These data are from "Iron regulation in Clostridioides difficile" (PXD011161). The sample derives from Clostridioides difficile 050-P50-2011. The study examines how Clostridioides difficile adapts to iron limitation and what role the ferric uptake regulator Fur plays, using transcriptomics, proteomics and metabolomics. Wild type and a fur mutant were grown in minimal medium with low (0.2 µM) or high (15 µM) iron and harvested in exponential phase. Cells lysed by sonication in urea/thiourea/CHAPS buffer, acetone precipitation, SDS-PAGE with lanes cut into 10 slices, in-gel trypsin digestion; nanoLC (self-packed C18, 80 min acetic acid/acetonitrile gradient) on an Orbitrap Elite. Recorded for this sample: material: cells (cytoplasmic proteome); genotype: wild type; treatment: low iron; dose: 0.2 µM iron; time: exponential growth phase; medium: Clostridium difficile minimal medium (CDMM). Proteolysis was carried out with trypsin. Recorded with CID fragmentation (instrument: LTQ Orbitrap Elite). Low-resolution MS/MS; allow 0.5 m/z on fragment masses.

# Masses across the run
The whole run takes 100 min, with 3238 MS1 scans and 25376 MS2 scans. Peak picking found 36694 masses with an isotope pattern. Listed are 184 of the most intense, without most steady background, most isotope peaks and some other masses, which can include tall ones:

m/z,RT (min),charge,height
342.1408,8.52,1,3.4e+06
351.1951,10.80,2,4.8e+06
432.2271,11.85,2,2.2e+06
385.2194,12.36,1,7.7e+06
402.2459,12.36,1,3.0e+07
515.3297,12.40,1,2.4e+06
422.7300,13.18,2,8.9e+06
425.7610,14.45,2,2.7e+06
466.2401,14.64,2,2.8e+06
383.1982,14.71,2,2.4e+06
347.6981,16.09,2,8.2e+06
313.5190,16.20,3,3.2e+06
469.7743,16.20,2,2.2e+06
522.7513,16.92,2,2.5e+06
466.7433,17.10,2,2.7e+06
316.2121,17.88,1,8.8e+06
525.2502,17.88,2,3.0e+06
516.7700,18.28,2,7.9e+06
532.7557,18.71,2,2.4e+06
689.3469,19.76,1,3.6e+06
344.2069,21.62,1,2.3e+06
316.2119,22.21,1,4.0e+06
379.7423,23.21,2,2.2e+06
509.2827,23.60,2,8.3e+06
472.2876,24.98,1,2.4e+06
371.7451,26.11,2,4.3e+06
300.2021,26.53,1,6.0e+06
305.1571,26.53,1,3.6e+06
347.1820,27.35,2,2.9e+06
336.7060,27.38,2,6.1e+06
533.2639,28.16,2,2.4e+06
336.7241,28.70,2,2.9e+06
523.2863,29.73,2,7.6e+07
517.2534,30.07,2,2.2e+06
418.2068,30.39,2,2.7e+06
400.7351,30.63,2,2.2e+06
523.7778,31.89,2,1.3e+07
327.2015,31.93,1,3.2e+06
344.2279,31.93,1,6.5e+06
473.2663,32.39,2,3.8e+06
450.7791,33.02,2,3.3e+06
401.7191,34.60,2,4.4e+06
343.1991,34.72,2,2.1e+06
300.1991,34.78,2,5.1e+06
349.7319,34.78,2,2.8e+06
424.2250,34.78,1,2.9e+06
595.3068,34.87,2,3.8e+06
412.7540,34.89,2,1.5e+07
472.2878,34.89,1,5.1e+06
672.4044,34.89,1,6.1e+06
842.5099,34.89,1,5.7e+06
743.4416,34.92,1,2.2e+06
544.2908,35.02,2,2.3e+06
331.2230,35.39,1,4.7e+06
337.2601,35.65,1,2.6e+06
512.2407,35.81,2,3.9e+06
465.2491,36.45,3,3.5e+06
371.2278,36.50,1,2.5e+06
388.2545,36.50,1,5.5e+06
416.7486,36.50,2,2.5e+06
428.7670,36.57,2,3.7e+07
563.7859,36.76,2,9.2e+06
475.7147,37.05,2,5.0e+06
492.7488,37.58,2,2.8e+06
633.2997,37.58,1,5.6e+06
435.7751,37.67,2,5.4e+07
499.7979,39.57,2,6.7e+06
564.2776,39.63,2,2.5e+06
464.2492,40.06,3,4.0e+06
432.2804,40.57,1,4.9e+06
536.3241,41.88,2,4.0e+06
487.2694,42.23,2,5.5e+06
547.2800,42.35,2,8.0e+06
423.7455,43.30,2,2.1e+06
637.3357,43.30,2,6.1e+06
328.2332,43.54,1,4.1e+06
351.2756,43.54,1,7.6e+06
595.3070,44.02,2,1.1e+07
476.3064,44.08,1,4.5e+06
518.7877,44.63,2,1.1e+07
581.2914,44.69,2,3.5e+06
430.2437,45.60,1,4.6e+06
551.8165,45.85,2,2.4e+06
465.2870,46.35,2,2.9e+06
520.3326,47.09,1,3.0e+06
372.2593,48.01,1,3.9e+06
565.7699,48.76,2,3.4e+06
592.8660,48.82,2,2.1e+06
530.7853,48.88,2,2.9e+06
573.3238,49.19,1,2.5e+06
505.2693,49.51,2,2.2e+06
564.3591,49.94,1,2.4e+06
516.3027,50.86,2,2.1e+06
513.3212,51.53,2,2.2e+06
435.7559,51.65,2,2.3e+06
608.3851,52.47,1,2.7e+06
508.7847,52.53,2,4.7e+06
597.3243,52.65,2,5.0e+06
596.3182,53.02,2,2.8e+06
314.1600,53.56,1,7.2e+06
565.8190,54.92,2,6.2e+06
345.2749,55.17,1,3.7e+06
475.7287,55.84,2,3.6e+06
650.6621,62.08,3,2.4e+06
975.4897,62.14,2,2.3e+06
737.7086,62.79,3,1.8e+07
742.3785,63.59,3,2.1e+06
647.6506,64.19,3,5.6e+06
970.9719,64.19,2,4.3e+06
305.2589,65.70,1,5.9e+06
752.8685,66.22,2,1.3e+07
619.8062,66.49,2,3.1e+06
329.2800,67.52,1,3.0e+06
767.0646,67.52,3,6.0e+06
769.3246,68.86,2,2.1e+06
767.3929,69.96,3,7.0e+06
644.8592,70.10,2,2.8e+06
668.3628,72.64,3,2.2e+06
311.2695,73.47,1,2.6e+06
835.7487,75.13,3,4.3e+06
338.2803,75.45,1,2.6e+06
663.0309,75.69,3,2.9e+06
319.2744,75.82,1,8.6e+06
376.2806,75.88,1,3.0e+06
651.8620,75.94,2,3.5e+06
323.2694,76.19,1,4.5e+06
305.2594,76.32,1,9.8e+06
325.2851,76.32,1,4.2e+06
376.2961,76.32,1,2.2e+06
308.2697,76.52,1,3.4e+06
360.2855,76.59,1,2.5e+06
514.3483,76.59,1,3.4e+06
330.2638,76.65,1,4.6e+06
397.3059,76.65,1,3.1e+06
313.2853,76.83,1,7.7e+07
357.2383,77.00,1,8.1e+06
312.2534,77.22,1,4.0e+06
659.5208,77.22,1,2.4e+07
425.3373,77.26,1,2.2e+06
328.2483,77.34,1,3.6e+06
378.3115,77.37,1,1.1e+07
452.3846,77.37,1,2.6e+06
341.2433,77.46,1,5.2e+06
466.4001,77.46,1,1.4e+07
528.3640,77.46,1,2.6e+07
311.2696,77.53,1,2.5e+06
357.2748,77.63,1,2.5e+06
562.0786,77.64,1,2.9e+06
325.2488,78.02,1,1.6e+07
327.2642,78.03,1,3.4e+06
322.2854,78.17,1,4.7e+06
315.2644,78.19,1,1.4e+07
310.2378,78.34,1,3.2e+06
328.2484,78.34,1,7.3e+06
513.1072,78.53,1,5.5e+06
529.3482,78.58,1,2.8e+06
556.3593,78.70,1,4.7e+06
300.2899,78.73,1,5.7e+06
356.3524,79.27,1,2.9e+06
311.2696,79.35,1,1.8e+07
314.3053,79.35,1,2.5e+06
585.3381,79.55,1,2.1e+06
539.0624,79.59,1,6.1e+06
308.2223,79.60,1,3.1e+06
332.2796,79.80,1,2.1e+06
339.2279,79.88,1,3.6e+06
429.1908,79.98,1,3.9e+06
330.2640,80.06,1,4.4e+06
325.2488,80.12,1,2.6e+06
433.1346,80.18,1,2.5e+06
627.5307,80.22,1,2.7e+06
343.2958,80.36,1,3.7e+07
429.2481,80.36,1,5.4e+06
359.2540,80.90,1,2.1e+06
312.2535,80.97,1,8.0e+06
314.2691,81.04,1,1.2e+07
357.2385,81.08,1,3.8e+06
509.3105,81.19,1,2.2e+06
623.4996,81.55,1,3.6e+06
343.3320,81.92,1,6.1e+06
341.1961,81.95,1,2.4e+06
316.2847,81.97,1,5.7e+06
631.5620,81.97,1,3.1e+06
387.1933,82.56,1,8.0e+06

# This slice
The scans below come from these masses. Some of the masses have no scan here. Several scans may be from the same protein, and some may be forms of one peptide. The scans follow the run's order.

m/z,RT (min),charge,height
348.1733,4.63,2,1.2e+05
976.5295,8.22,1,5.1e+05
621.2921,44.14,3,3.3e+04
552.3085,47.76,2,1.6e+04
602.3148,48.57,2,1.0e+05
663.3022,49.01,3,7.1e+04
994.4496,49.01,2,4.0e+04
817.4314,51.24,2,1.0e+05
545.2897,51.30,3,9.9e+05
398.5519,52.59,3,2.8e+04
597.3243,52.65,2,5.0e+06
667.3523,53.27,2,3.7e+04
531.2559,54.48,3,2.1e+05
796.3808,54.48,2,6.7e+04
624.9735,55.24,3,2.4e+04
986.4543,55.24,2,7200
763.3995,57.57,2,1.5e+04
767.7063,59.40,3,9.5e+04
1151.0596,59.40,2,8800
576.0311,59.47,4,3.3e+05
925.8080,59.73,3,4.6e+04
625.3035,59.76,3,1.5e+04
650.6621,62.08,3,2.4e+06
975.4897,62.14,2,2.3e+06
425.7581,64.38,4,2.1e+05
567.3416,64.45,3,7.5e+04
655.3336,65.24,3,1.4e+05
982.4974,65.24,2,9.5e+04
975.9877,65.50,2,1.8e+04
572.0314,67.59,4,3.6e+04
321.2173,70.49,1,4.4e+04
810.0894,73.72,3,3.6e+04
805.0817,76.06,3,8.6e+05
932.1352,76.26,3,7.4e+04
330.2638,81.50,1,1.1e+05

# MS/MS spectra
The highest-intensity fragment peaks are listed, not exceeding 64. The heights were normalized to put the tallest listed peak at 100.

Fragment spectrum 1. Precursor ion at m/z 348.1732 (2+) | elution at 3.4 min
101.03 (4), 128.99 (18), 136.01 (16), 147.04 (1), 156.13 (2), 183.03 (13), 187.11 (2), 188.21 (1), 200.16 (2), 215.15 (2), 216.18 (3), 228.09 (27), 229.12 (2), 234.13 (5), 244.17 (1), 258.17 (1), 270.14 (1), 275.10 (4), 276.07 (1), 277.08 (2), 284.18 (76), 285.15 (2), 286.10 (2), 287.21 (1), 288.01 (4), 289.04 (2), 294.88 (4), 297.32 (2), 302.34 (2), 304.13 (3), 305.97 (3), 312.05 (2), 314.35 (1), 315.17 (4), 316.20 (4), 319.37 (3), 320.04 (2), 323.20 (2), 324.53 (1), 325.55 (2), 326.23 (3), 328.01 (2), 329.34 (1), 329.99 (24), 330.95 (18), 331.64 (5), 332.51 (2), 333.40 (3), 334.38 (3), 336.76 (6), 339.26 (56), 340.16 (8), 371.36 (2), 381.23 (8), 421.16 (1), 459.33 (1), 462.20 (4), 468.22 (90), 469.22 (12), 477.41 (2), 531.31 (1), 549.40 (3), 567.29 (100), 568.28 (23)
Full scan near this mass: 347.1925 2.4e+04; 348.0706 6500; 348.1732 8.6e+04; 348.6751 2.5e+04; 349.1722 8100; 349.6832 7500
Suggested sequence: GAVSM(+15.99)SK, 0.99
Marked peaks:
- a2, 101.03
- b2, 128.99
- a3, 200.16
- y2-H2O, 216.18
- b3, 228.09
- y2, 234.13
- y5^2, 284.18
- b4, 315.17
- prec-H2O^2, 339.26
- y3, 381.23
- b5, 462.20
- y4, 468.22
- y4 M+1, 469.22
- y5, 567.29
- y5 M+1, 568.28

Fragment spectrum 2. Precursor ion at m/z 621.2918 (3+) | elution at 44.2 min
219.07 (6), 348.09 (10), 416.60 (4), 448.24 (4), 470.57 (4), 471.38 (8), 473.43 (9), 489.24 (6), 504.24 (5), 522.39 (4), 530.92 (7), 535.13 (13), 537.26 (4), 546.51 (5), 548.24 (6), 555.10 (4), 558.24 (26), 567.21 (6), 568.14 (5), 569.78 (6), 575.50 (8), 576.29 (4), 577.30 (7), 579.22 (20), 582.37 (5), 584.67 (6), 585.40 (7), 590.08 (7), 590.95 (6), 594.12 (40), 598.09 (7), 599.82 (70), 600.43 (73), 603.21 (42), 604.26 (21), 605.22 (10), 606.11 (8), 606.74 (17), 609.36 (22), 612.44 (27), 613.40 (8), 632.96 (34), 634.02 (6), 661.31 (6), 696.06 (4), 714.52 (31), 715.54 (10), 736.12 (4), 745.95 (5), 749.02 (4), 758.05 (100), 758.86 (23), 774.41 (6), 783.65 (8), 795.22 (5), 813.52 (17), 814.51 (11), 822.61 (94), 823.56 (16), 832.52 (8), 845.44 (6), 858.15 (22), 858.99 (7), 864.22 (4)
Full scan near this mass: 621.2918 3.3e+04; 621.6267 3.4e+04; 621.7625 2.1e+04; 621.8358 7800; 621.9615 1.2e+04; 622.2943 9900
Suggested sequence: M(+15.99)AESYGFDISKPATNSK, 0.99
Marked peaks:
- b2, 219.07
- y3 or b3, 348.09
- y9^2, 473.43
- y10^2, 530.92
- b5, 598.09
- y12^2, 632.96
- y13^2, 714.52
- y14^2 or b14^2, 758.05
- y15-H2O^2, 813.52
- y15^2, 822.61
- y8, 832.52
- y16^2, 858.15

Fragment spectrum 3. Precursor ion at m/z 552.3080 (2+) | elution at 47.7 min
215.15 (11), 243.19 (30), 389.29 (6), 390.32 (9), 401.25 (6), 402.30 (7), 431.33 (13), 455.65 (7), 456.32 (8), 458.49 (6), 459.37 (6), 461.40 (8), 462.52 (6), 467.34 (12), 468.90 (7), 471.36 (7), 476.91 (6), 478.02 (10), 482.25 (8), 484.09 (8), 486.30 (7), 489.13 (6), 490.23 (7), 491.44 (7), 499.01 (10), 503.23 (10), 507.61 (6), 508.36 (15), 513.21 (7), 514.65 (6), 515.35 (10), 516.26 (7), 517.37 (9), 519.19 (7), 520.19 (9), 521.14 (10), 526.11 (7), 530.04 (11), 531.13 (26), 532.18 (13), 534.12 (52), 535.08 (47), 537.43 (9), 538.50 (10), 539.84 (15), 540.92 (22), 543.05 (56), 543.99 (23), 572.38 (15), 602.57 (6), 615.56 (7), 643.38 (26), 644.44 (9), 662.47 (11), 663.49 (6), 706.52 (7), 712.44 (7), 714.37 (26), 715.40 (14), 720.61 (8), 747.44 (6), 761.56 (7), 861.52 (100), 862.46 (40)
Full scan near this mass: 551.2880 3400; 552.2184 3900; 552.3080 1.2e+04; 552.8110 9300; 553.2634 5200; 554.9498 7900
Suggested sequence: IQ(+0.98)FAATNPIK, 0.98
Marked peaks:
- a2, 215.15
- b2, 243.19
- b3, 390.32
- y8^2, 431.33
- b4, 461.40
- y4, 471.36
- b5-NH3, 515.35
- prec-H2O^2, 543.05
- y5, 572.38
- y6, 643.38
- y6 M+1, 644.44
- y7, 714.37
- y7 M+1, 715.40
- b7, 747.44
- y8, 861.52
- y8 M+1, 862.46

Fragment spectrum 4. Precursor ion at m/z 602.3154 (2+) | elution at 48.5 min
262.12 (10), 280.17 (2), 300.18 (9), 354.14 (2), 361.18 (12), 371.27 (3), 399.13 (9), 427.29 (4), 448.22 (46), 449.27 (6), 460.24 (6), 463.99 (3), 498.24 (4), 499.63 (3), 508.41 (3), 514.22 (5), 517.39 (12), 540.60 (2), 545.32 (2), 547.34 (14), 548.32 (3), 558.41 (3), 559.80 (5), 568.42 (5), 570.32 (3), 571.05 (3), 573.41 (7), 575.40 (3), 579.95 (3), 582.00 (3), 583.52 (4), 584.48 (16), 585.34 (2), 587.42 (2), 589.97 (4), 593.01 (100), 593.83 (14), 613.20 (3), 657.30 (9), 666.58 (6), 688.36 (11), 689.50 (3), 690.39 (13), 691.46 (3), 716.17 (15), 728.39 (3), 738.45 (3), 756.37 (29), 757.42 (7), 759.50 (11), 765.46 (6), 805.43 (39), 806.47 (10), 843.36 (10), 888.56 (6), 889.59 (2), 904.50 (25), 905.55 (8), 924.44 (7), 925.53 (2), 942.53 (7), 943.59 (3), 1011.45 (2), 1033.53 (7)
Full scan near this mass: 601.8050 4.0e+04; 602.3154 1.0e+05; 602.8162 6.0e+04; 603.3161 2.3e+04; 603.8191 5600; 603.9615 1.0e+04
Suggested sequence: GLEVDE(+14.02)VSVSR, 0.90
Marked peaks:
- y2, 262.12
- b3, 300.18
- y3, 361.18
- a4, 371.27
- b4, 399.13
- y4, 448.22
- y4 M+1, 449.27
- b5, 514.22
- y9^2, 517.39
- y5, 547.34
- y5 M+1, 548.32
- prec-H2O^2, 593.01
- b6, 657.30
- y6, 690.39
- y6 M+1, 691.46
- a7, 728.39
- b7-H2O, 738.45
- b7, 756.37
- b7 M+1, 757.42
- y7, 805.43
- y7 M+1, 806.47
- b8, 843.36
- y8, 904.50
- y8 M+1, 905.55
- b9-H2O, 924.44
- b9-H2O M+1, 925.53
- b9, 942.53
- b9 M+1, 943.59
- b10-H2O, 1011.45
- y9, 1033.53

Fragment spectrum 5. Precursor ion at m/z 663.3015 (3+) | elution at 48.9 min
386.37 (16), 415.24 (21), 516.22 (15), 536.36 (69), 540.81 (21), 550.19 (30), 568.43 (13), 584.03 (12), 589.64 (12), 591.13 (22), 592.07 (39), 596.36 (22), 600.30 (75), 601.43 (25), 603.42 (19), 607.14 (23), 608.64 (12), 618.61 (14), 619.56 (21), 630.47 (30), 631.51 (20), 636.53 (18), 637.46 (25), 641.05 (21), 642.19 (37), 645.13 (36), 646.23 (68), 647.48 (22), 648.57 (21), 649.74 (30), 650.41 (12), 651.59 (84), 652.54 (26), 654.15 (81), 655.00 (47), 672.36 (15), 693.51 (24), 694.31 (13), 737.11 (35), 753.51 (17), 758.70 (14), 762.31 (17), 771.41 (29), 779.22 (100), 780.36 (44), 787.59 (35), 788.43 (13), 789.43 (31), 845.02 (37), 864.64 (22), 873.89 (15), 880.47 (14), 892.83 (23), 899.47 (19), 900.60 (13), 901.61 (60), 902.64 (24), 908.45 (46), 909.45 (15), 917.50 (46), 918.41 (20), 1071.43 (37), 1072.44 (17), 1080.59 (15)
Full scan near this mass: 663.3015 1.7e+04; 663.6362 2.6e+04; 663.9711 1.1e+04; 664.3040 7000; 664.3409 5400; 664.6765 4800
Suggested sequence: VSIDTSSVQYENDDLM(+15.99)R, 0.99
Marked peaks:
- b8-H2O^2, 386.37
- b4, 415.24
- b5, 516.22
- y8^2, 536.36
- b10^2, 540.81
- y4, 550.19
- y9^2, 600.30
- b6, 603.42
- y10^2, 649.74
- b7-H2O, 672.36
- y11^2, 693.51
- y12^2, 737.11
- y6-NH3, 762.31
- b8-H2O, 771.41
- y6, 779.22
- y6 M+1, 780.36
- y13^2, 787.59
- b8, 789.43
- y14^2, 845.02
- b9-H2O, 899.47
- b9-H2O M+1, 900.60
- y15^2, 901.61
- y7, 908.45
- y7 M+1, 909.45
- b9, 917.50
- b9 M+1, 918.41
- y8, 1071.43
- y8 M+1, 1072.44
- b10, 1080.59

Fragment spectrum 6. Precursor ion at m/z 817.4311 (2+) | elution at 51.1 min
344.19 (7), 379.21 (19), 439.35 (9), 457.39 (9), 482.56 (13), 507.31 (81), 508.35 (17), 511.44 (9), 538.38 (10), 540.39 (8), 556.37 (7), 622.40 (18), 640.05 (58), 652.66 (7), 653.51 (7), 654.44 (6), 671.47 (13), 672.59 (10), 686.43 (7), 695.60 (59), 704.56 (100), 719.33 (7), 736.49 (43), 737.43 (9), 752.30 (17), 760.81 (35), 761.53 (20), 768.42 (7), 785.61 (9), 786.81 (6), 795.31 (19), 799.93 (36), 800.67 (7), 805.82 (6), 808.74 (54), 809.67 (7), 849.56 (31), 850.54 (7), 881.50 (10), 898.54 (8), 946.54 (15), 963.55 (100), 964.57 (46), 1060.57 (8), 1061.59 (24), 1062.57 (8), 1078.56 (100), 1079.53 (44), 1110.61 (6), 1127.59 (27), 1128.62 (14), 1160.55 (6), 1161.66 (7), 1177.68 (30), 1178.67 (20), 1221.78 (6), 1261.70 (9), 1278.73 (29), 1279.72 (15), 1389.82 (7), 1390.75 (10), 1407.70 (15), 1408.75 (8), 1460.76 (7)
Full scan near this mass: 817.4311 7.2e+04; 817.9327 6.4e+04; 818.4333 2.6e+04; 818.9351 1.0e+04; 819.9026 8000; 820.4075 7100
Suggested sequence: ILETVDNLNDKGFR, 0.99
Marked peaks:
- y3, 379.21
- b4-H2O, 439.35
- b4, 457.39
- y8^2, 482.56
- y4, 507.31
- y4 M+1, 508.35
- b5-H2O, 538.38
- b5, 556.37
- y5, 622.40
- y11^2, 640.05
- b6-H2O, 653.51
- b6, 671.47
- y12^2, 704.56
- y6-NH3, 719.33
- y6, 736.49
- y6 M+1, 737.43
- y13^2, 760.81
- b7-NH3, 768.42
- prec-H2O^2, 808.74
- y7, 849.56
- y7 M+1, 850.54
- b8-NH3, 881.50
- b8, 898.54
- y8-NH3, 946.54
- y8, 963.55
- y8 M+1, 964.57
- y9-H2O, 1060.57
- y9-NH3, 1061.59
- y9-NH3 M+1, 1062.57
- y9, 1078.56
- y9 M+1, 1079.53
- b10-NH3, 1110.61
- b10, 1127.59
- b10 M+1, 1128.62
- y10-NH3, 1160.55
- y10, 1177.68
- y10 M+1, 1178.67
- y11-NH3, 1261.70
- y11, 1278.73
- y11 M+1, 1279.72
- y12-H2O, 1389.82
- y12-NH3, 1390.75
- y12, 1407.70
- y12 M+1, 1408.75

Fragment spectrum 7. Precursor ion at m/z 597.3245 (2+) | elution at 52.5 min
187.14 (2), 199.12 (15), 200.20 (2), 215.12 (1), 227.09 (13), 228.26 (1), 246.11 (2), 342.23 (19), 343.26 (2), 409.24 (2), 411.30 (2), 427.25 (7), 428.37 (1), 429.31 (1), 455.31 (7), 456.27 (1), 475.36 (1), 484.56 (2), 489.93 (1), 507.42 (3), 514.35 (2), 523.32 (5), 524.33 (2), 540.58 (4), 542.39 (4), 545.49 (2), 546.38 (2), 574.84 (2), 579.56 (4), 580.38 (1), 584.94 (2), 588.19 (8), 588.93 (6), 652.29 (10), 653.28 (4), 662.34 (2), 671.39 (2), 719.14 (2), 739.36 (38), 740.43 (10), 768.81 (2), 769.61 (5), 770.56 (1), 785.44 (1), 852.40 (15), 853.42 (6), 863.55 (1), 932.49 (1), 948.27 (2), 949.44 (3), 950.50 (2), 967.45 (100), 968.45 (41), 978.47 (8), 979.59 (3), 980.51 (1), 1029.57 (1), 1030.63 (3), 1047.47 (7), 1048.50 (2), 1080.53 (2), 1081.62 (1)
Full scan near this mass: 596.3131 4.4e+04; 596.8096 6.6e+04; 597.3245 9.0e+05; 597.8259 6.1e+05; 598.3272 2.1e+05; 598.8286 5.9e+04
Suggested sequence: LIDLSENYVK, 0.99
Marked peaks:
- a2, 199.12
- b2, 227.09
- b3, 342.23
- y3, 409.24
- a4, 427.25
- b4, 455.31
- b4 M+1, 456.27
- y4, 523.32
- b5, 542.39
- prec-H2O^2, 588.19
- y5, 652.29
- b6, 671.39
- y6, 739.36
- y6 M+1, 740.43
- b7, 785.44
- y7, 852.40
- y7 M+1, 853.42
- y8-H2O, 949.44
- y8, 967.45
- y8 M+1, 968.45
- b9-NH3, 1030.63
- b9, 1047.47
- b9 M+1, 1048.50

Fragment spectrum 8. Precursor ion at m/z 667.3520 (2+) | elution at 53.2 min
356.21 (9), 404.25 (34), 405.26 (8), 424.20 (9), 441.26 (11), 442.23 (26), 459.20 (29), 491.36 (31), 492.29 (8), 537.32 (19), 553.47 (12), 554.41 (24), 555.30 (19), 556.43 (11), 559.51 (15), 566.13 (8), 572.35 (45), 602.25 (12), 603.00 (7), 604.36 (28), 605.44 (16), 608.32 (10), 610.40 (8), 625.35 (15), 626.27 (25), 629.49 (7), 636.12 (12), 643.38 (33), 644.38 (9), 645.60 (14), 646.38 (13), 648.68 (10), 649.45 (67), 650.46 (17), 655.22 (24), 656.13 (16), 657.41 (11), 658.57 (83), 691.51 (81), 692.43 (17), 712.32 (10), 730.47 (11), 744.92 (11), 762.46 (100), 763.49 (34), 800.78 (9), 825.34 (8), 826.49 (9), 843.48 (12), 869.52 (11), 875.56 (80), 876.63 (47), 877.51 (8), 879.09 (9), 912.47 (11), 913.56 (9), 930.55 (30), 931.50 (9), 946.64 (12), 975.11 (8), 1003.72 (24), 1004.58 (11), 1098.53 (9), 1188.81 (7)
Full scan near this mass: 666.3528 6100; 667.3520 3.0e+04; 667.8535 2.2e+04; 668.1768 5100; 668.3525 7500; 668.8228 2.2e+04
Suggested sequence: DTNGALASLSSVAK, 0.99
Marked peaks:
- y4, 404.25
- y4 M+1, 405.26
- b5-H2O, 441.26
- b5-NH3, 442.23
- b5, 459.20
- y5, 491.36
- y5 M+1, 492.29
- b6-H2O, 554.41
- y12^2, 559.51
- b6, 572.35
- y6, 604.36
- b7-H2O, 625.35
- b7-NH3, 626.27
- b7, 643.38
- b7 M+1, 644.38
- prec-H2O^2, 658.57
- y7, 691.51
- y7 M+1, 692.43
- b8-H2O, 712.32
- b8, 730.47
- y8, 762.46
- y8 M+1, 763.49
- b9-NH3, 826.49
- b9, 843.48
- y9, 875.56
- y9 M+1, 876.63
- b10-H2O, 912.47
- b10, 930.55
- b10 M+1, 931.50
- y10, 946.64
- y11, 1003.72
- y11 M+1, 1004.58
- b12-H2O, 1098.53

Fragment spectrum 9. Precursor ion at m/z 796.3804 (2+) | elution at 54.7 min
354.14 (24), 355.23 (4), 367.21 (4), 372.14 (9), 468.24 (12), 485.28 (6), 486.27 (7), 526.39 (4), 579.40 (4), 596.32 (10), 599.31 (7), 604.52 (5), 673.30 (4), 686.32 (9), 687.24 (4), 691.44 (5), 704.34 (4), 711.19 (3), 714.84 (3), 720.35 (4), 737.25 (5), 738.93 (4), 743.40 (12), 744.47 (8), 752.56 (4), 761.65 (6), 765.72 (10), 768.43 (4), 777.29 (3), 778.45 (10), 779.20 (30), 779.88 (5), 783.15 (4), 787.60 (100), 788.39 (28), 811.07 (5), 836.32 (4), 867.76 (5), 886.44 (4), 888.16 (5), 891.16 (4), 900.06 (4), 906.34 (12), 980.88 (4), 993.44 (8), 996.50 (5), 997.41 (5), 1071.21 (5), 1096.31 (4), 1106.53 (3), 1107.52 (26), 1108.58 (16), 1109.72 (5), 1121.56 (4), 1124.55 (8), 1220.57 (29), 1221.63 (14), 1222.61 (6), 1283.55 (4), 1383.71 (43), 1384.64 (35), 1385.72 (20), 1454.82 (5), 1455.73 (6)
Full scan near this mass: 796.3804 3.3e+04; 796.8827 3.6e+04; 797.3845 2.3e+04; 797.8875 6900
Suggested sequence: HAYLNSYFQTGYK, 0.99
Marked peaks:
- b3-H2O, 354.14
- b3-H2O M+1, 355.23
- y3, 367.21
- b3, 372.14
- y4, 468.24
- b4, 485.28
- y5, 596.32
- b5, 599.31
- b6, 686.32
- b6 M+1, 687.24
- y6, 743.40
- prec-H2O^2, 787.60
- y7, 906.34
- y8, 993.44
- b8, 996.50
- b9-H2O, 1106.53
- y9, 1107.52
- y9 M+1, 1108.58
- b9, 1124.55
- y10, 1220.57
- y10 M+1, 1221.63
- y11, 1383.71
- y11 M+1, 1384.64
- y12, 1454.82
- y12 M+1, 1455.73

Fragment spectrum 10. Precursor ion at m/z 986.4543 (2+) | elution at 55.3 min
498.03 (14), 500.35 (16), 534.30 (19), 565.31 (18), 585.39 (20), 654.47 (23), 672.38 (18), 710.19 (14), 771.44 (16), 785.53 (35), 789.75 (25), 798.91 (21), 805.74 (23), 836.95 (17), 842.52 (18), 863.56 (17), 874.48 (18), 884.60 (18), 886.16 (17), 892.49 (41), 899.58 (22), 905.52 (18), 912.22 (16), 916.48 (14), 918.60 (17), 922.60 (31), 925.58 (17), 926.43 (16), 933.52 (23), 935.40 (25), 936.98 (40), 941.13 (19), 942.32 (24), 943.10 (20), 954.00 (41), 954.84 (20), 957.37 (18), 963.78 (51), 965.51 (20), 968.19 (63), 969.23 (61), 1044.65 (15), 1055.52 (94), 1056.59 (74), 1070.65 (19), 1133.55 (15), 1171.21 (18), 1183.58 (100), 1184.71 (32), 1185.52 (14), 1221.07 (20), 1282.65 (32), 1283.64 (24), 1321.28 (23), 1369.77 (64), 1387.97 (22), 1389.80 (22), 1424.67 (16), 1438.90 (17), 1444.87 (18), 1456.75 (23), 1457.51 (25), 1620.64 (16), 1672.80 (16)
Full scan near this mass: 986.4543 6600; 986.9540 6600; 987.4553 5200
Compared with scan 5, the neutral mass is about 15.99 Da lighter. Moved by the same mass, divided by the ion's charge: that scan's y4 to 534.30, y7 to 892.49, y8 to 1055.52, y14^2 to 836.95.
Suggested sequence: VSIDTSSVQYENDDLMR, 0.99
Marked peaks:
- y4, 534.30
- b6-H2O, 585.39
- b7-H2O, 672.38
- b8-H2O, 771.44
- y14^2, 836.95
- y7-H2O, 874.48
- y7, 892.49
- b9-H2O, 899.58
- y16^2, 936.98
- y8, 1055.52
- y8 M+1, 1056.59
- y9, 1183.58
- y9 M+1, 1184.71
- y10, 1282.65
- y10 M+1, 1283.64
- y11, 1369.77
- y12, 1456.75
- y14, 1672.80

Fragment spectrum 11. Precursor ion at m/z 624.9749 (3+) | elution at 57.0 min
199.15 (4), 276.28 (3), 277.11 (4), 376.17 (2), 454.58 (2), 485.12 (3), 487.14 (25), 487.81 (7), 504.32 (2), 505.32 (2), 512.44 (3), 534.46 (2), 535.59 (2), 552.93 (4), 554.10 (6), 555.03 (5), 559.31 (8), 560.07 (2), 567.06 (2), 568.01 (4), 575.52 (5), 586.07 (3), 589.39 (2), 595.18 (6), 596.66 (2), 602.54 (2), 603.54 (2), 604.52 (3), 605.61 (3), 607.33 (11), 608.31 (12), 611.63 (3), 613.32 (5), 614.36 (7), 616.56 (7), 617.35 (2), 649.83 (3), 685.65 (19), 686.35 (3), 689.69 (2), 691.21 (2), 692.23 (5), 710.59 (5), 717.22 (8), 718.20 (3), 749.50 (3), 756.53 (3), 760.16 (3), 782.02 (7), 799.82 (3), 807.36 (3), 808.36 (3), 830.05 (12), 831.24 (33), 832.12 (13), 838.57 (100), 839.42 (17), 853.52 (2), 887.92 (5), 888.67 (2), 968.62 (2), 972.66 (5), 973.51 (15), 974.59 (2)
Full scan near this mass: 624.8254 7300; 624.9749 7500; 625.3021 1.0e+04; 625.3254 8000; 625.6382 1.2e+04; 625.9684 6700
Suggested sequence: VVLEYHLNVNGEDDTR, 0.90
Marked peaks:
- b2, 199.15
- y2, 276.28
- y6, 692.23
- b8, 968.62

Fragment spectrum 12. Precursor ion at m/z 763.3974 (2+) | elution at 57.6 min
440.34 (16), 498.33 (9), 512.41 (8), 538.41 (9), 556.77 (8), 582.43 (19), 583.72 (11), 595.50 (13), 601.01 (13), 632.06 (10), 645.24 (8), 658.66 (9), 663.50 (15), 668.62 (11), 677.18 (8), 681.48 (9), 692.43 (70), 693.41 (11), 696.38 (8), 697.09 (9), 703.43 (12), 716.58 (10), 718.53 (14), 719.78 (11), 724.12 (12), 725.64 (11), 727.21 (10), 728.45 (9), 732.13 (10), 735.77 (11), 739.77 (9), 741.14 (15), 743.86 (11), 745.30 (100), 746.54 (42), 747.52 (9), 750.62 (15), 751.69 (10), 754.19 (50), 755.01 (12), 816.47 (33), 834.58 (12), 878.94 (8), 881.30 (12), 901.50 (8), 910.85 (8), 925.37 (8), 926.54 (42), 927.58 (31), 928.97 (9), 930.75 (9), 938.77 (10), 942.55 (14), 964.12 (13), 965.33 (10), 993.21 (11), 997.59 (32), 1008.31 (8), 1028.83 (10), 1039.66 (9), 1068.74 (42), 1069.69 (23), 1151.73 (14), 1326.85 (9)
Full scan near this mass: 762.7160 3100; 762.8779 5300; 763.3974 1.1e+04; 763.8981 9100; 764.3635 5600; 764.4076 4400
Suggested sequence: TVSGIAAYAPGYLDK, 0.99
Marked peaks:
- b5-H2O, 440.34
- y4, 538.41
- y5, 595.50
- y13^2, 663.50
- y6, 692.43
- y6 M+1, 693.41
- prec-H2O^2, 754.19
- b9-H2O, 816.47
- b9, 834.58
- y8, 926.54
- y8 M+1, 927.58
- y9, 997.59
- y10, 1068.74
- y10 M+1, 1069.69
- b12, 1151.73

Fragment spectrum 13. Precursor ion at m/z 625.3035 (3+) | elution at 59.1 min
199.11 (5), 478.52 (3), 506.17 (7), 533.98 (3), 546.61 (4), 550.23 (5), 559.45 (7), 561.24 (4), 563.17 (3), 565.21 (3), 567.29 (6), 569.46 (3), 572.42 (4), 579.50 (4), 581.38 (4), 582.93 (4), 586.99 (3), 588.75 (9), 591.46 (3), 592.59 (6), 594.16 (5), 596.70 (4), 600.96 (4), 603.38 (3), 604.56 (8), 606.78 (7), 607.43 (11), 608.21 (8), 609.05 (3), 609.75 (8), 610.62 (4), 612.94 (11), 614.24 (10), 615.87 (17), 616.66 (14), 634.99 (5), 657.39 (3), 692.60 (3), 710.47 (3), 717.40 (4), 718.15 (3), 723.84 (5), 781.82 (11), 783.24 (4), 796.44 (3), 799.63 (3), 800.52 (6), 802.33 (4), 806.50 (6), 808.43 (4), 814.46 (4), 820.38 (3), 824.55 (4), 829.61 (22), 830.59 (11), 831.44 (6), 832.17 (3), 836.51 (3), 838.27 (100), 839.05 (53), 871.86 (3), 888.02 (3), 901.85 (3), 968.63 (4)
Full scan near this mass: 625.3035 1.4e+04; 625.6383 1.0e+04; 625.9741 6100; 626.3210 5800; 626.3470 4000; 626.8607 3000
Suggested sequence: VVLEYHLNVN(+0.98)GEDDTR, 0.75 or VVLEYHLN(+0.98)VNGEDDTR, 0.20
Positional isomers that this scan does not fully resolve.
Marked peaks (best match):
- b2, 199.11
- y4, 506.17
- y10^2, 567.29
- b5, 604.56
- y12^2, 717.40
- y13^2, 781.82
- y14-H2O^2, 829.61
- y14^2, 838.27
- y15^2, 888.02
- b8, 968.63

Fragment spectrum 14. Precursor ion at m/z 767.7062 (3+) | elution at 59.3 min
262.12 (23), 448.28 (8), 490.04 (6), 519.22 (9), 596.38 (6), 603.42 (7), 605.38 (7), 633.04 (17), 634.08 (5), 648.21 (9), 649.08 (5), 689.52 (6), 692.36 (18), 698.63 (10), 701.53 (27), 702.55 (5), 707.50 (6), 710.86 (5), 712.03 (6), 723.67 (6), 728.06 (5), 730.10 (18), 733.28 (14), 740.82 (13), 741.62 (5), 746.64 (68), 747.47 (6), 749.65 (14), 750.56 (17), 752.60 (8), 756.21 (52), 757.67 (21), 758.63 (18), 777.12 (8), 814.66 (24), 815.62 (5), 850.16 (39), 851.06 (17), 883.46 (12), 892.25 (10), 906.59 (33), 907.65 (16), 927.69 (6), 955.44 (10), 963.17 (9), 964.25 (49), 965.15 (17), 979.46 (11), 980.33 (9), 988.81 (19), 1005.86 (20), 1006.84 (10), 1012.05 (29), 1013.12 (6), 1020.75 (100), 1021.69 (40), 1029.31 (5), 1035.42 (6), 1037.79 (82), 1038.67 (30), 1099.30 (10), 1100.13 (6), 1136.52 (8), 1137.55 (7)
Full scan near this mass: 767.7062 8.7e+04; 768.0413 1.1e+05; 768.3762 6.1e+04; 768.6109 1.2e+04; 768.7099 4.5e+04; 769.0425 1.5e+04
Suggested sequence: NLM(+15.99)DLAIIHKTEEEEAADSR, 0.99
Marked peaks:
- y2, 262.12
- y4, 448.28
- y5, 519.22
- b5, 603.42
- y11^2, 633.04
- y6, 648.21
- b12-H2O^2, 689.52
- y18^3 or y12-H2O^2, 692.36
- b12^2, 698.63
- y12^2, 701.53
- y19^3, 730.10
- y14^2, 814.66
- y15^2, 850.16
- b15^2, 892.25
- y8 or y16^2, 906.59
- b16^2, 927.69
- b17^2, 963.17
- y17^2, 964.25
- b18^2, 1020.75
- y9, 1035.42
- b9 or y18^2, 1037.79
- y10, 1136.52
- y10 M+1, 1137.55

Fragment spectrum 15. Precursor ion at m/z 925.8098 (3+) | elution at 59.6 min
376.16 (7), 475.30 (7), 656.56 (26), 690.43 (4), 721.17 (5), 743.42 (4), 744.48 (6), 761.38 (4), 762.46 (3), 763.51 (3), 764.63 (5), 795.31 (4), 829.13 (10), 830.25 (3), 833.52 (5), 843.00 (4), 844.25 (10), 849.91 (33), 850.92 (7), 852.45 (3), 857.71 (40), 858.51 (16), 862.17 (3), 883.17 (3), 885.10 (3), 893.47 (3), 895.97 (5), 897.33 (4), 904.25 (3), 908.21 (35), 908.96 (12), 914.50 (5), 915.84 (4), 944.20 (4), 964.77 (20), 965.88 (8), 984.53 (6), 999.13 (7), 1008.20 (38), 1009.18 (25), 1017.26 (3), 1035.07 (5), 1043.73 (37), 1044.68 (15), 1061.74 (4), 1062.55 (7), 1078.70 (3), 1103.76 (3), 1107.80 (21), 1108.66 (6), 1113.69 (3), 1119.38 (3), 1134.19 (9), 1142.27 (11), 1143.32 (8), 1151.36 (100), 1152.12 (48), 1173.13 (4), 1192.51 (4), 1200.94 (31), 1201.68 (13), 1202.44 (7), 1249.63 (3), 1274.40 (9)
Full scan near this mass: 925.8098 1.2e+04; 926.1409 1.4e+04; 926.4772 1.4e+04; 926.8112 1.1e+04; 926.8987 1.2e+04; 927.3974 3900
Suggested sequence: DLFVSQASLTGESEPIEKTPNVSAQK, 0.99
Marked peaks:
- b3, 376.16
- b4, 475.30
- y12^2, 656.56
- b6, 690.43
- y13^2, 721.17
- b7, 761.38
- y14^2, 764.63
- y15^2 or b16-H2O^2, 829.13
- y24^3, 849.91
- y16^2, 857.71
- y17^2, 908.21
- y18^2, 964.77
- y19^2, 1008.20
- y20^2, 1043.73
- b10, 1062.55
- y21^2, 1107.80
- y22-H2O^2, 1142.27
- y22^2, 1151.36
- y23^2, 1200.94
- y24^2, 1274.40

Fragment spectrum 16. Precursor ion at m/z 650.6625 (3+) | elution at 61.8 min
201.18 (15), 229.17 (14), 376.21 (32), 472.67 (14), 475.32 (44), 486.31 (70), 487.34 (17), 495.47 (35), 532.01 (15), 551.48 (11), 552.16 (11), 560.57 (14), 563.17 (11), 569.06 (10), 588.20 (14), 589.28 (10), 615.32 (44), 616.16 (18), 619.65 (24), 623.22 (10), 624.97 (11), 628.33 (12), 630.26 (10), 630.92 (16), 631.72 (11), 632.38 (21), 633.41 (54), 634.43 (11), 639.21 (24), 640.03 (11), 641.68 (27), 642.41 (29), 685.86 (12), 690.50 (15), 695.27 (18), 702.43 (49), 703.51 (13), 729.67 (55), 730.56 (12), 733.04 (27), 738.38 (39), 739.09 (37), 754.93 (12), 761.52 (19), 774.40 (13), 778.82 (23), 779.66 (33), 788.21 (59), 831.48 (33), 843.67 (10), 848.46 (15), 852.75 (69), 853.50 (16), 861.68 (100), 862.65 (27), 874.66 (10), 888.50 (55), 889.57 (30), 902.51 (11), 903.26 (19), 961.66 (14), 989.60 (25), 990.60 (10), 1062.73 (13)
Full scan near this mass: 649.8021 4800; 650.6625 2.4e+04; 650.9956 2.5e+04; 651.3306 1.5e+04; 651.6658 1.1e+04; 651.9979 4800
Relative to scan 15, the neutral mass is about 825.44 Da lighter. Recurring here: that scan's b3, b4, b6, b7 and b10. Shifted by that mass, divided by the ion's charge: that scan's y17^2 to 495.47 (y9^2 here), y20^2 to 630.92 (y12^2 here), y22^2 to 738.38 (y14^2 here), y23^2 to 788.21 (y15^2 here), y24^2 to 861.68 (y16^2 here).
Suggested sequence: DLFVSQASLTGESEPIEK, 0.99
Marked peaks:
- a2, 201.18
- b2, 229.17
- b3, 376.21
- b4, 475.32
- y4, 486.31
- y4 M+1, 487.34
- y9^2, 495.47
- b10^2, 532.01
- b11^2, 560.57
- y5, 615.32
- y5 M+1, 616.16
- b12^2, 624.97
- y12^2, 630.92
- b6, 690.50
- y6, 702.43
- y6 M+1, 703.51
- b14^2, 733.04
- y14^2, 738.38
- b7, 761.52
- y15^2, 788.21
- y7, 831.48
- b8, 848.46
- y16^2, 861.68
- y8, 888.50
- y8 M+1, 889.57
- b17^2, 902.51
- b9, 961.66
- y9, 989.60
- y9 M+1, 990.60
- b10, 1062.73

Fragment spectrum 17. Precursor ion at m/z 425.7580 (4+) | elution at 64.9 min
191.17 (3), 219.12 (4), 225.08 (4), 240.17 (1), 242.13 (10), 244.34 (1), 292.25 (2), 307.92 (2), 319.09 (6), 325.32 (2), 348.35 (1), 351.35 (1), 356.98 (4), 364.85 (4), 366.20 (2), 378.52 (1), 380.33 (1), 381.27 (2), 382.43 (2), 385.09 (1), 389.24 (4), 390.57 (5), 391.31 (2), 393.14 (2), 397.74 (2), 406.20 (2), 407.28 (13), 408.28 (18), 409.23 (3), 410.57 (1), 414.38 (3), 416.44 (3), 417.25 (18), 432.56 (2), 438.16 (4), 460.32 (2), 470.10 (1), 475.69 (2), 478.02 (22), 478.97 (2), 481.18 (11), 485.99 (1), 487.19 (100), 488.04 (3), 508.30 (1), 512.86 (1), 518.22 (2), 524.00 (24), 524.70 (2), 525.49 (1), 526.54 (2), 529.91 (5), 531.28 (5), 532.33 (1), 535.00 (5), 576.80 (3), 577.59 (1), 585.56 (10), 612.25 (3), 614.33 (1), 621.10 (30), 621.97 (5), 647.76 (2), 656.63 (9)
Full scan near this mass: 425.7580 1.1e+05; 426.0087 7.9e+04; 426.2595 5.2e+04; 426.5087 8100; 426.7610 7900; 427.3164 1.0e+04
Suggested sequence: IQFAATNPIKEVLKK, 0.99
Marked peaks:
- b2-NH3, 225.08
- b2, 242.13
- b3, 389.24
- b4, 460.32
- y8^2, 478.02
- y4 or y13^3, 487.19
- b5, 531.28
- b5 M+1, 532.33
- y9^2, 535.00
- y10^2, 585.56
- y11^2, 621.10
- y12^2, 656.63

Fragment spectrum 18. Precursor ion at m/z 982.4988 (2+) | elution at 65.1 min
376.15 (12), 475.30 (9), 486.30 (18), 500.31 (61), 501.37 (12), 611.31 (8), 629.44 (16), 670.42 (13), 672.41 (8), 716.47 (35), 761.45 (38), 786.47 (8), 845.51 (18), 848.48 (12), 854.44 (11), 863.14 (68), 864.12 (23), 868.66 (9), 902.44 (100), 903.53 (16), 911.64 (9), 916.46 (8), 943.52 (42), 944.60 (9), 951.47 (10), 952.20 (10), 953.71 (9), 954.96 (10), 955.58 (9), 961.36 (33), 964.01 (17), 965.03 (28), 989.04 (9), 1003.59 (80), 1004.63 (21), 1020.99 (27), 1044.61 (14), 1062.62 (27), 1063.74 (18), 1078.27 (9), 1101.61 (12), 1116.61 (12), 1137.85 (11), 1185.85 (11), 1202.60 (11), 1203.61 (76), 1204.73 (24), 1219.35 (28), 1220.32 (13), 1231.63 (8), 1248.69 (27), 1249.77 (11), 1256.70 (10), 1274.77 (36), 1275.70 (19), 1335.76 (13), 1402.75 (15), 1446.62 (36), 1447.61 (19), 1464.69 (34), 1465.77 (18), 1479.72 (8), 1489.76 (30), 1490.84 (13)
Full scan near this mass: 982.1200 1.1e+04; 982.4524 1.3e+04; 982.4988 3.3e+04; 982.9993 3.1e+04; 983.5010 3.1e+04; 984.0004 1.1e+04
Against scan 16, this peptide measures about 14.02 Da heavier. Recurring here: scan 16's b3, b4, b7, b8 and b10. Moved by the same mass: scan 16's y4 to 500.31, y5 to 629.44, y6 to 716.47, y7 to 845.51, y8 to 902.44.
Suggested sequence: DLFVSQASLTGESEPIE(+14.02)K, 0.85 or something else, 0.15
Marked peaks:
- b3, 376.15
- b4, 475.30
- y4, 500.31
- y4 M+1, 501.37
- y5, 629.44
- b6-H2O, 672.41
- y6, 716.47
- b7, 761.45
- y7, 845.51
- b8, 848.48
- y16^2, 868.66
- y8, 902.44
- y8 M+1, 903.53
- b9-H2O, 943.52
- b9-H2O M+1, 944.60
- y9, 1003.59
- y9 M+1, 1004.63
- b10-H2O, 1044.61
- b10, 1062.62
- b10 M+1, 1063.74
- b11-H2O, 1101.61
- y10, 1116.61
- y11, 1203.61
- y11 M+1, 1204.73
- b12-NH3, 1231.63
- b12, 1248.69
- b12 M+1, 1249.77
- y12-H2O, 1256.70
- y12, 1274.77
- y12 M+1, 1275.70
- b13, 1335.76
- y13, 1402.75
- b14, 1464.69
- b14 M+1, 1465.77
- y14, 1489.76
- y14 M+1, 1490.84

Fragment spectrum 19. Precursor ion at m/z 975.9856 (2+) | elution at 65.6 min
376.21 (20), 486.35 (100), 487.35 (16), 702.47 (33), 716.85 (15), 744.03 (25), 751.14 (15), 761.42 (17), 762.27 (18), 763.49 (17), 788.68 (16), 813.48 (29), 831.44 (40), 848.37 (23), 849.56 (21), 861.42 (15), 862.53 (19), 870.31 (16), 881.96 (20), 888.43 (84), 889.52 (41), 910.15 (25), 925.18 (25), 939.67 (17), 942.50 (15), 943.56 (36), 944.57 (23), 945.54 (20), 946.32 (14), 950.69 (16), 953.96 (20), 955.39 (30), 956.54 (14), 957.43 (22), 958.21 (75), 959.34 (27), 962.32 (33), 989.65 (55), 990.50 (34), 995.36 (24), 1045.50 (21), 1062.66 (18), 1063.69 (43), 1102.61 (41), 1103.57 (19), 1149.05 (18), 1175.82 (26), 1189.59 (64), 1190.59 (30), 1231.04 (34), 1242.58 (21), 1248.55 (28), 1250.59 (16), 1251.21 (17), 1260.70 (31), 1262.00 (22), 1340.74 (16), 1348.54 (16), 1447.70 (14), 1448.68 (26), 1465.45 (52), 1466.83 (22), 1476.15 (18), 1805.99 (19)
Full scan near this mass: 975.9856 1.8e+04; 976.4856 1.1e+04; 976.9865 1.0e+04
Against scan 16, the neutral mass is about 0.99 Da heavier. Shared peaks include scan 16's b3, y4, y6, y7, y8, y9 and y15^2.
Suggested sequence: DLFVSQ(+0.98)ASLTGESEPIEK, 0.65 or DLFVSQASLTGESEPIEK via the M+1 peak, 0.25
Either deamidation, or the instrument picked a heavier isotope.
Marked peaks (best match):
- b3, 376.21
- y4, 486.35
- y4 M+1, 487.35
- y6, 702.47
- b7, 762.27
- y15^2, 788.68
- y7-H2O, 813.48
- y7, 831.44
- y8, 888.43
- y8 M+1, 889.52
- b9, 962.32
- y9, 989.65
- y9 M+1, 990.50
- b10-H2O, 1045.50
- b10, 1063.69
- y10, 1102.61
- y11, 1189.59
- y11 M+1, 1190.59
- y12-H2O, 1242.58
- y12, 1260.70
- b14-H2O, 1447.70
- b14-NH3, 1448.68

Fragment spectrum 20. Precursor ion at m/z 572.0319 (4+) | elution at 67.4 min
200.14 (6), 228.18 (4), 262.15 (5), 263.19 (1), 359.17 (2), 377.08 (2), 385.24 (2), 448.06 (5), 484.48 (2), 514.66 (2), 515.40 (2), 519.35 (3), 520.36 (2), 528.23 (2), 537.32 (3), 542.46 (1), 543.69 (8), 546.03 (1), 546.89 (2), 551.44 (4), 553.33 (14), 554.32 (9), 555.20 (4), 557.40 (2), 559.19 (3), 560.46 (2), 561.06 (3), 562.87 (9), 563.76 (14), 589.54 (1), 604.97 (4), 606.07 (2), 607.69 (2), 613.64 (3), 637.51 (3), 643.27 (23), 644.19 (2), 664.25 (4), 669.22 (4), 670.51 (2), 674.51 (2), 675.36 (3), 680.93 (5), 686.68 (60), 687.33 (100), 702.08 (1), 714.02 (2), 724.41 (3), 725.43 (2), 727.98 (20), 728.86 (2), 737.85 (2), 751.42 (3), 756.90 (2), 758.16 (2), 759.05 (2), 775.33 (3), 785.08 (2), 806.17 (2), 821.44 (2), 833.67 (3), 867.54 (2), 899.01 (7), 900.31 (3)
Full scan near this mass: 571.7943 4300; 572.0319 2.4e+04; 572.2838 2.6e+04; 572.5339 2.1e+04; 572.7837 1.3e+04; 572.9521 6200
Suggested sequence: NLMDLAIIHKTEEEEAADSR, 0.95
Marked peaks:
- a2, 200.14
- b2, 228.18
- y2, 262.15
- y3, 377.08
- y5, 519.35
- y14^3, 543.69
- y17^3, 643.27
- y18^3, 686.68
- y13^2, 758.16
- b8-NH3, 867.54

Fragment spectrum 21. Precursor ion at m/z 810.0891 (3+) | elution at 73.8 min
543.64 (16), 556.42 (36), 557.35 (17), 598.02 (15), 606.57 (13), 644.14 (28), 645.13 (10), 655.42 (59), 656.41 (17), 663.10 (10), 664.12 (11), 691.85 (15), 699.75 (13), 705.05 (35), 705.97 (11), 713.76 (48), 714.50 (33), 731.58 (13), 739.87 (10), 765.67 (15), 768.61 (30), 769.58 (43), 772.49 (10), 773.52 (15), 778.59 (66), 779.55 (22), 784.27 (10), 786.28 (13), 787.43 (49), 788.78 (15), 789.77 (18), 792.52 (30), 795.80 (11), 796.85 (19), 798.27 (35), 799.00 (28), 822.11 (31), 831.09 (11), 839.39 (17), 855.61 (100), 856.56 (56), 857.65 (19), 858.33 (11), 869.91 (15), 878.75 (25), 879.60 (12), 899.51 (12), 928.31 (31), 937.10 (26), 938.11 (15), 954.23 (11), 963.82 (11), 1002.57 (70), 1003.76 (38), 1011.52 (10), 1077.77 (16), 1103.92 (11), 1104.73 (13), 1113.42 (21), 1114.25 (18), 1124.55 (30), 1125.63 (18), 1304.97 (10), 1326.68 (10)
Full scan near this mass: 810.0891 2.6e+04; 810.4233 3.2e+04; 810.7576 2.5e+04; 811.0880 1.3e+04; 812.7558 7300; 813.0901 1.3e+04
Suggested sequence: LPYEHAQDGISNTFSIVPAALGK, 0.99
Marked peaks:
- y6, 556.42
- y6 M+1, 557.35
- b11^2, 606.57
- y7, 655.42
- y7 M+1, 656.41
- b13-H2O^2, 705.05
- b13^2, 713.76
- y8, 768.61
- b14-H2O^2, 778.59
- b14^2, 787.43
- y16^2, 795.80
- b15-H2O^2, 822.11
- b15^2, 831.09
- b7, 839.39
- y9, 855.61
- y9 M+1, 856.56
- b17^2, 937.10
- y19^2, 963.82
- y10, 1002.57
- y10 M+1, 1003.76
- b9, 1011.52
- b21^2, 1113.42
- b10, 1124.55
- b10 M+1, 1125.63

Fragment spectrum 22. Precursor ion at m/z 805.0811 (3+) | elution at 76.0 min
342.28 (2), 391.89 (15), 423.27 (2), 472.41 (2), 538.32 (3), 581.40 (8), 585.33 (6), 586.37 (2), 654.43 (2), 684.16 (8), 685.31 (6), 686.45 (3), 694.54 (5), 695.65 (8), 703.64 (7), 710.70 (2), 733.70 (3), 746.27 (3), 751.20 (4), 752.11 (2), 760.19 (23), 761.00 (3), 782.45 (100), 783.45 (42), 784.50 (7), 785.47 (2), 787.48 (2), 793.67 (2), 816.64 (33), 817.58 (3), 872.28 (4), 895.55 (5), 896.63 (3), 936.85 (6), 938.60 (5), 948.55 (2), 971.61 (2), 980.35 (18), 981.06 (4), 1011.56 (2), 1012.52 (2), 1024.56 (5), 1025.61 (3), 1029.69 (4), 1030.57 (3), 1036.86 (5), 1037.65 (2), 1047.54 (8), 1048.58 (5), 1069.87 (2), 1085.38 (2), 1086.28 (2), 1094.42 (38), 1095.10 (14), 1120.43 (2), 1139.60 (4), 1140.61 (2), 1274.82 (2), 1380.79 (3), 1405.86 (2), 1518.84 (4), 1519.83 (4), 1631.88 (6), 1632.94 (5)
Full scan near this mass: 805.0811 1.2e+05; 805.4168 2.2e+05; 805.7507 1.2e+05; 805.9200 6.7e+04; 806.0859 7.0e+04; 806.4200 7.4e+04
Against scan 7, the neutral mass is about 1219.59 Da heavier. The peaks in common include that scan's b3, b7 and b9.
Suggested sequence: LIDLSENYVKVDEIPFDFTR, 0.99
Marked peaks:
- b3, 342.28
- y6^2, 391.89
- y3, 423.27
- y4, 538.32
- y11^2, 684.16
- y12^2, 733.70
- b13^2, 760.19
- y6, 782.45
- y6 M+1, 783.45
- b7, 785.47
- b14^2, 816.64
- y7, 895.55
- y7 M+1, 896.63
- b16^2, 938.60
- b8, 948.55
- y16^2, 980.35
- y8, 1024.56
- y8 M+1, 1025.61
- b9, 1047.54
- b9 M+1, 1048.58
- y18^2, 1094.42
- y9, 1139.60
- y9 M+1, 1140.61
- b11, 1274.82
- b13, 1518.84
- b13 M+1, 1519.83
- b14, 1631.88
- b14 M+1, 1632.94

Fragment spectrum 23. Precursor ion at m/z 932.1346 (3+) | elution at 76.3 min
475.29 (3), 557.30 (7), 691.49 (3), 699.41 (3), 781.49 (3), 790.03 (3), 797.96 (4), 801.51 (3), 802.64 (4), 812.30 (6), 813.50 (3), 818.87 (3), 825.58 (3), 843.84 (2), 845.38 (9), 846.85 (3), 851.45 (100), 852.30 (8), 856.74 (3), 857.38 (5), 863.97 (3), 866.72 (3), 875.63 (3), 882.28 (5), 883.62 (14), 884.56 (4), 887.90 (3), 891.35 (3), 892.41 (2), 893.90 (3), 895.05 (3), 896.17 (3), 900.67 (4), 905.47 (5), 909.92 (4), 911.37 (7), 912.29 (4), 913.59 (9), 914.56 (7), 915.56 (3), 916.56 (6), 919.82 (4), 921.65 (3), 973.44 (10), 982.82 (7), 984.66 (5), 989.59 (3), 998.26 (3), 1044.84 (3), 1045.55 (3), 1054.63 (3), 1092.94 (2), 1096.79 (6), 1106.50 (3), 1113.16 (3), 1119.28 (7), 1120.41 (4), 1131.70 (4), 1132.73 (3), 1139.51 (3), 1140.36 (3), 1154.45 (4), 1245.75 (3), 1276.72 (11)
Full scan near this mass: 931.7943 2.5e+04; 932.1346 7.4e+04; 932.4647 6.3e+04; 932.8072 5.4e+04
Suggested sequence: EIPM(+15.99)DDLVVGDIVHLSAGDMIPADVR via the M+1 peak, 0.45 or ELPM(+15.99)DDLVVGDIVHLSAGDMIPADVR via the M+1 peak, 0.45
The I/L forms fit the peaks equally well.
Marked peaks (best match):
- y5, 557.30
- y13^2, 691.49
- y7, 801.51
- y24-H2O^3, 845.38
- y24^3, 851.45
- y17^2, 883.62
- y8, 916.56
- y9, 973.44
- y21^2, 1096.79
- y11, 1131.70
- y11 M+1, 1132.73

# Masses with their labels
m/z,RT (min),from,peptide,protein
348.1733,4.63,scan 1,GAVSM(+15.99)SK,mgtA
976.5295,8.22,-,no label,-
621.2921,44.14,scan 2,M(+15.99)AESYGFDISKPATNSK,plfB
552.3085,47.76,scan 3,IQ(+0.98)FAATNPIK,mgtA
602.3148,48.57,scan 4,GLEVDE(+14.02)VSVSR,mgtA
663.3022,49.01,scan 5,VSIDTSSVQYENDDLM(+15.99)R,plfB
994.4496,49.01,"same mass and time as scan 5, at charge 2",VSIDTSSVQYENDDLM(+15.99)R,plfB
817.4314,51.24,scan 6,ILETVDNLNDKGFR,mgtA
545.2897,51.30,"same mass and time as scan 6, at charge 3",ILETVDNLNDKGFR,mgtA
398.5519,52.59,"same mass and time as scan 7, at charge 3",LIDLSENYVK,mgtA
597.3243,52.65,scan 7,LIDLSENYVK,mgtA
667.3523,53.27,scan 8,DTNGALASLSSVAK,plfB
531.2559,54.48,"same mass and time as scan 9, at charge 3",HAYLNSYFQTGYK,mgtA
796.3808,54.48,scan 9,HAYLNSYFQTGYK,mgtA
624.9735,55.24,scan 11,VVLEYHLNVNGEDDTR,mgtA
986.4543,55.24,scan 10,VSIDTSSVQYENDDLMR,plfB
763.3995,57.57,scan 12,TVSGIAAYAPGYLDK,plfB
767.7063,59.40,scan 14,NLM(+15.99)DLAIIHKTEEEEAADSR,mgtA
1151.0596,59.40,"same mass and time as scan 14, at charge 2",NLM(+15.99)DLAIIHKTEEEEAADSR,mgtA
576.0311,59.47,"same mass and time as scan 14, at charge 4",NLM(+15.99)DLAIIHKTEEEEAADSR,mgtA
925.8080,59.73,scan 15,DLFVSQASLTGESEPIEKTPNVSAQK,mgtA
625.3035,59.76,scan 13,VVLEYHLNVN(+0.98)GEDDTR (site uncertain),mgtA
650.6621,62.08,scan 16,DLFVSQASLTGESEPIEK,mgtA
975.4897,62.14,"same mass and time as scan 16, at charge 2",DLFVSQASLTGESEPIEK,mgtA
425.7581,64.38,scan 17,IQFAATNPIKEVLKK,mgtA
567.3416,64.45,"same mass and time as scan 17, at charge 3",IQFAATNPIKEVLKK,mgtA
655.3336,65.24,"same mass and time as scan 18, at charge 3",DLFVSQASLTGESEPIE(+14.02)K,mgtA
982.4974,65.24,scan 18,DLFVSQASLTGESEPIE(+14.02)K,mgtA
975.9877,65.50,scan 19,DLFVSQ(+0.98)ASLTGESEPIEK (uncertain),mgtA
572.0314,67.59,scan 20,NLMDLAIIHKTEEEEAADSR,mgtA
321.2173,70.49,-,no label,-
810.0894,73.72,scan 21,LPYEHAQDGISNTFSIVPAALGK,plfB
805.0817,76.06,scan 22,LIDLSENYVKVDEIPFDFTR,mgtA
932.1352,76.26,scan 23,EIPM(+15.99)DDLVVGDIVHLSAGDMIPADVR via the M+1 peak (I or L uncertain),mgtA
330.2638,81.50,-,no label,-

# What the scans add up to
- Scans 1, 3, 4, 6, 7, 9, 11, 13, 14, 15, 16, 17, 18, 19, 20, 22 and 23: 13 peptides of Magnesium-transporting ATPase, P-type 1 (mgtA, Q180M0). These scans cover residues 27-41, 48-58, 169-194, 200-225, 338-344, 377-392, 396-448 and 497-510 of its 921 residues.
- Scans 2, 5, 8, 10, 12 and 21: 5 peptides of Formate acetyltransferase (plfB, Q189V5). These scans cover residues 70-84, 225-241, 379-395 and 628-664 of its 743 residues.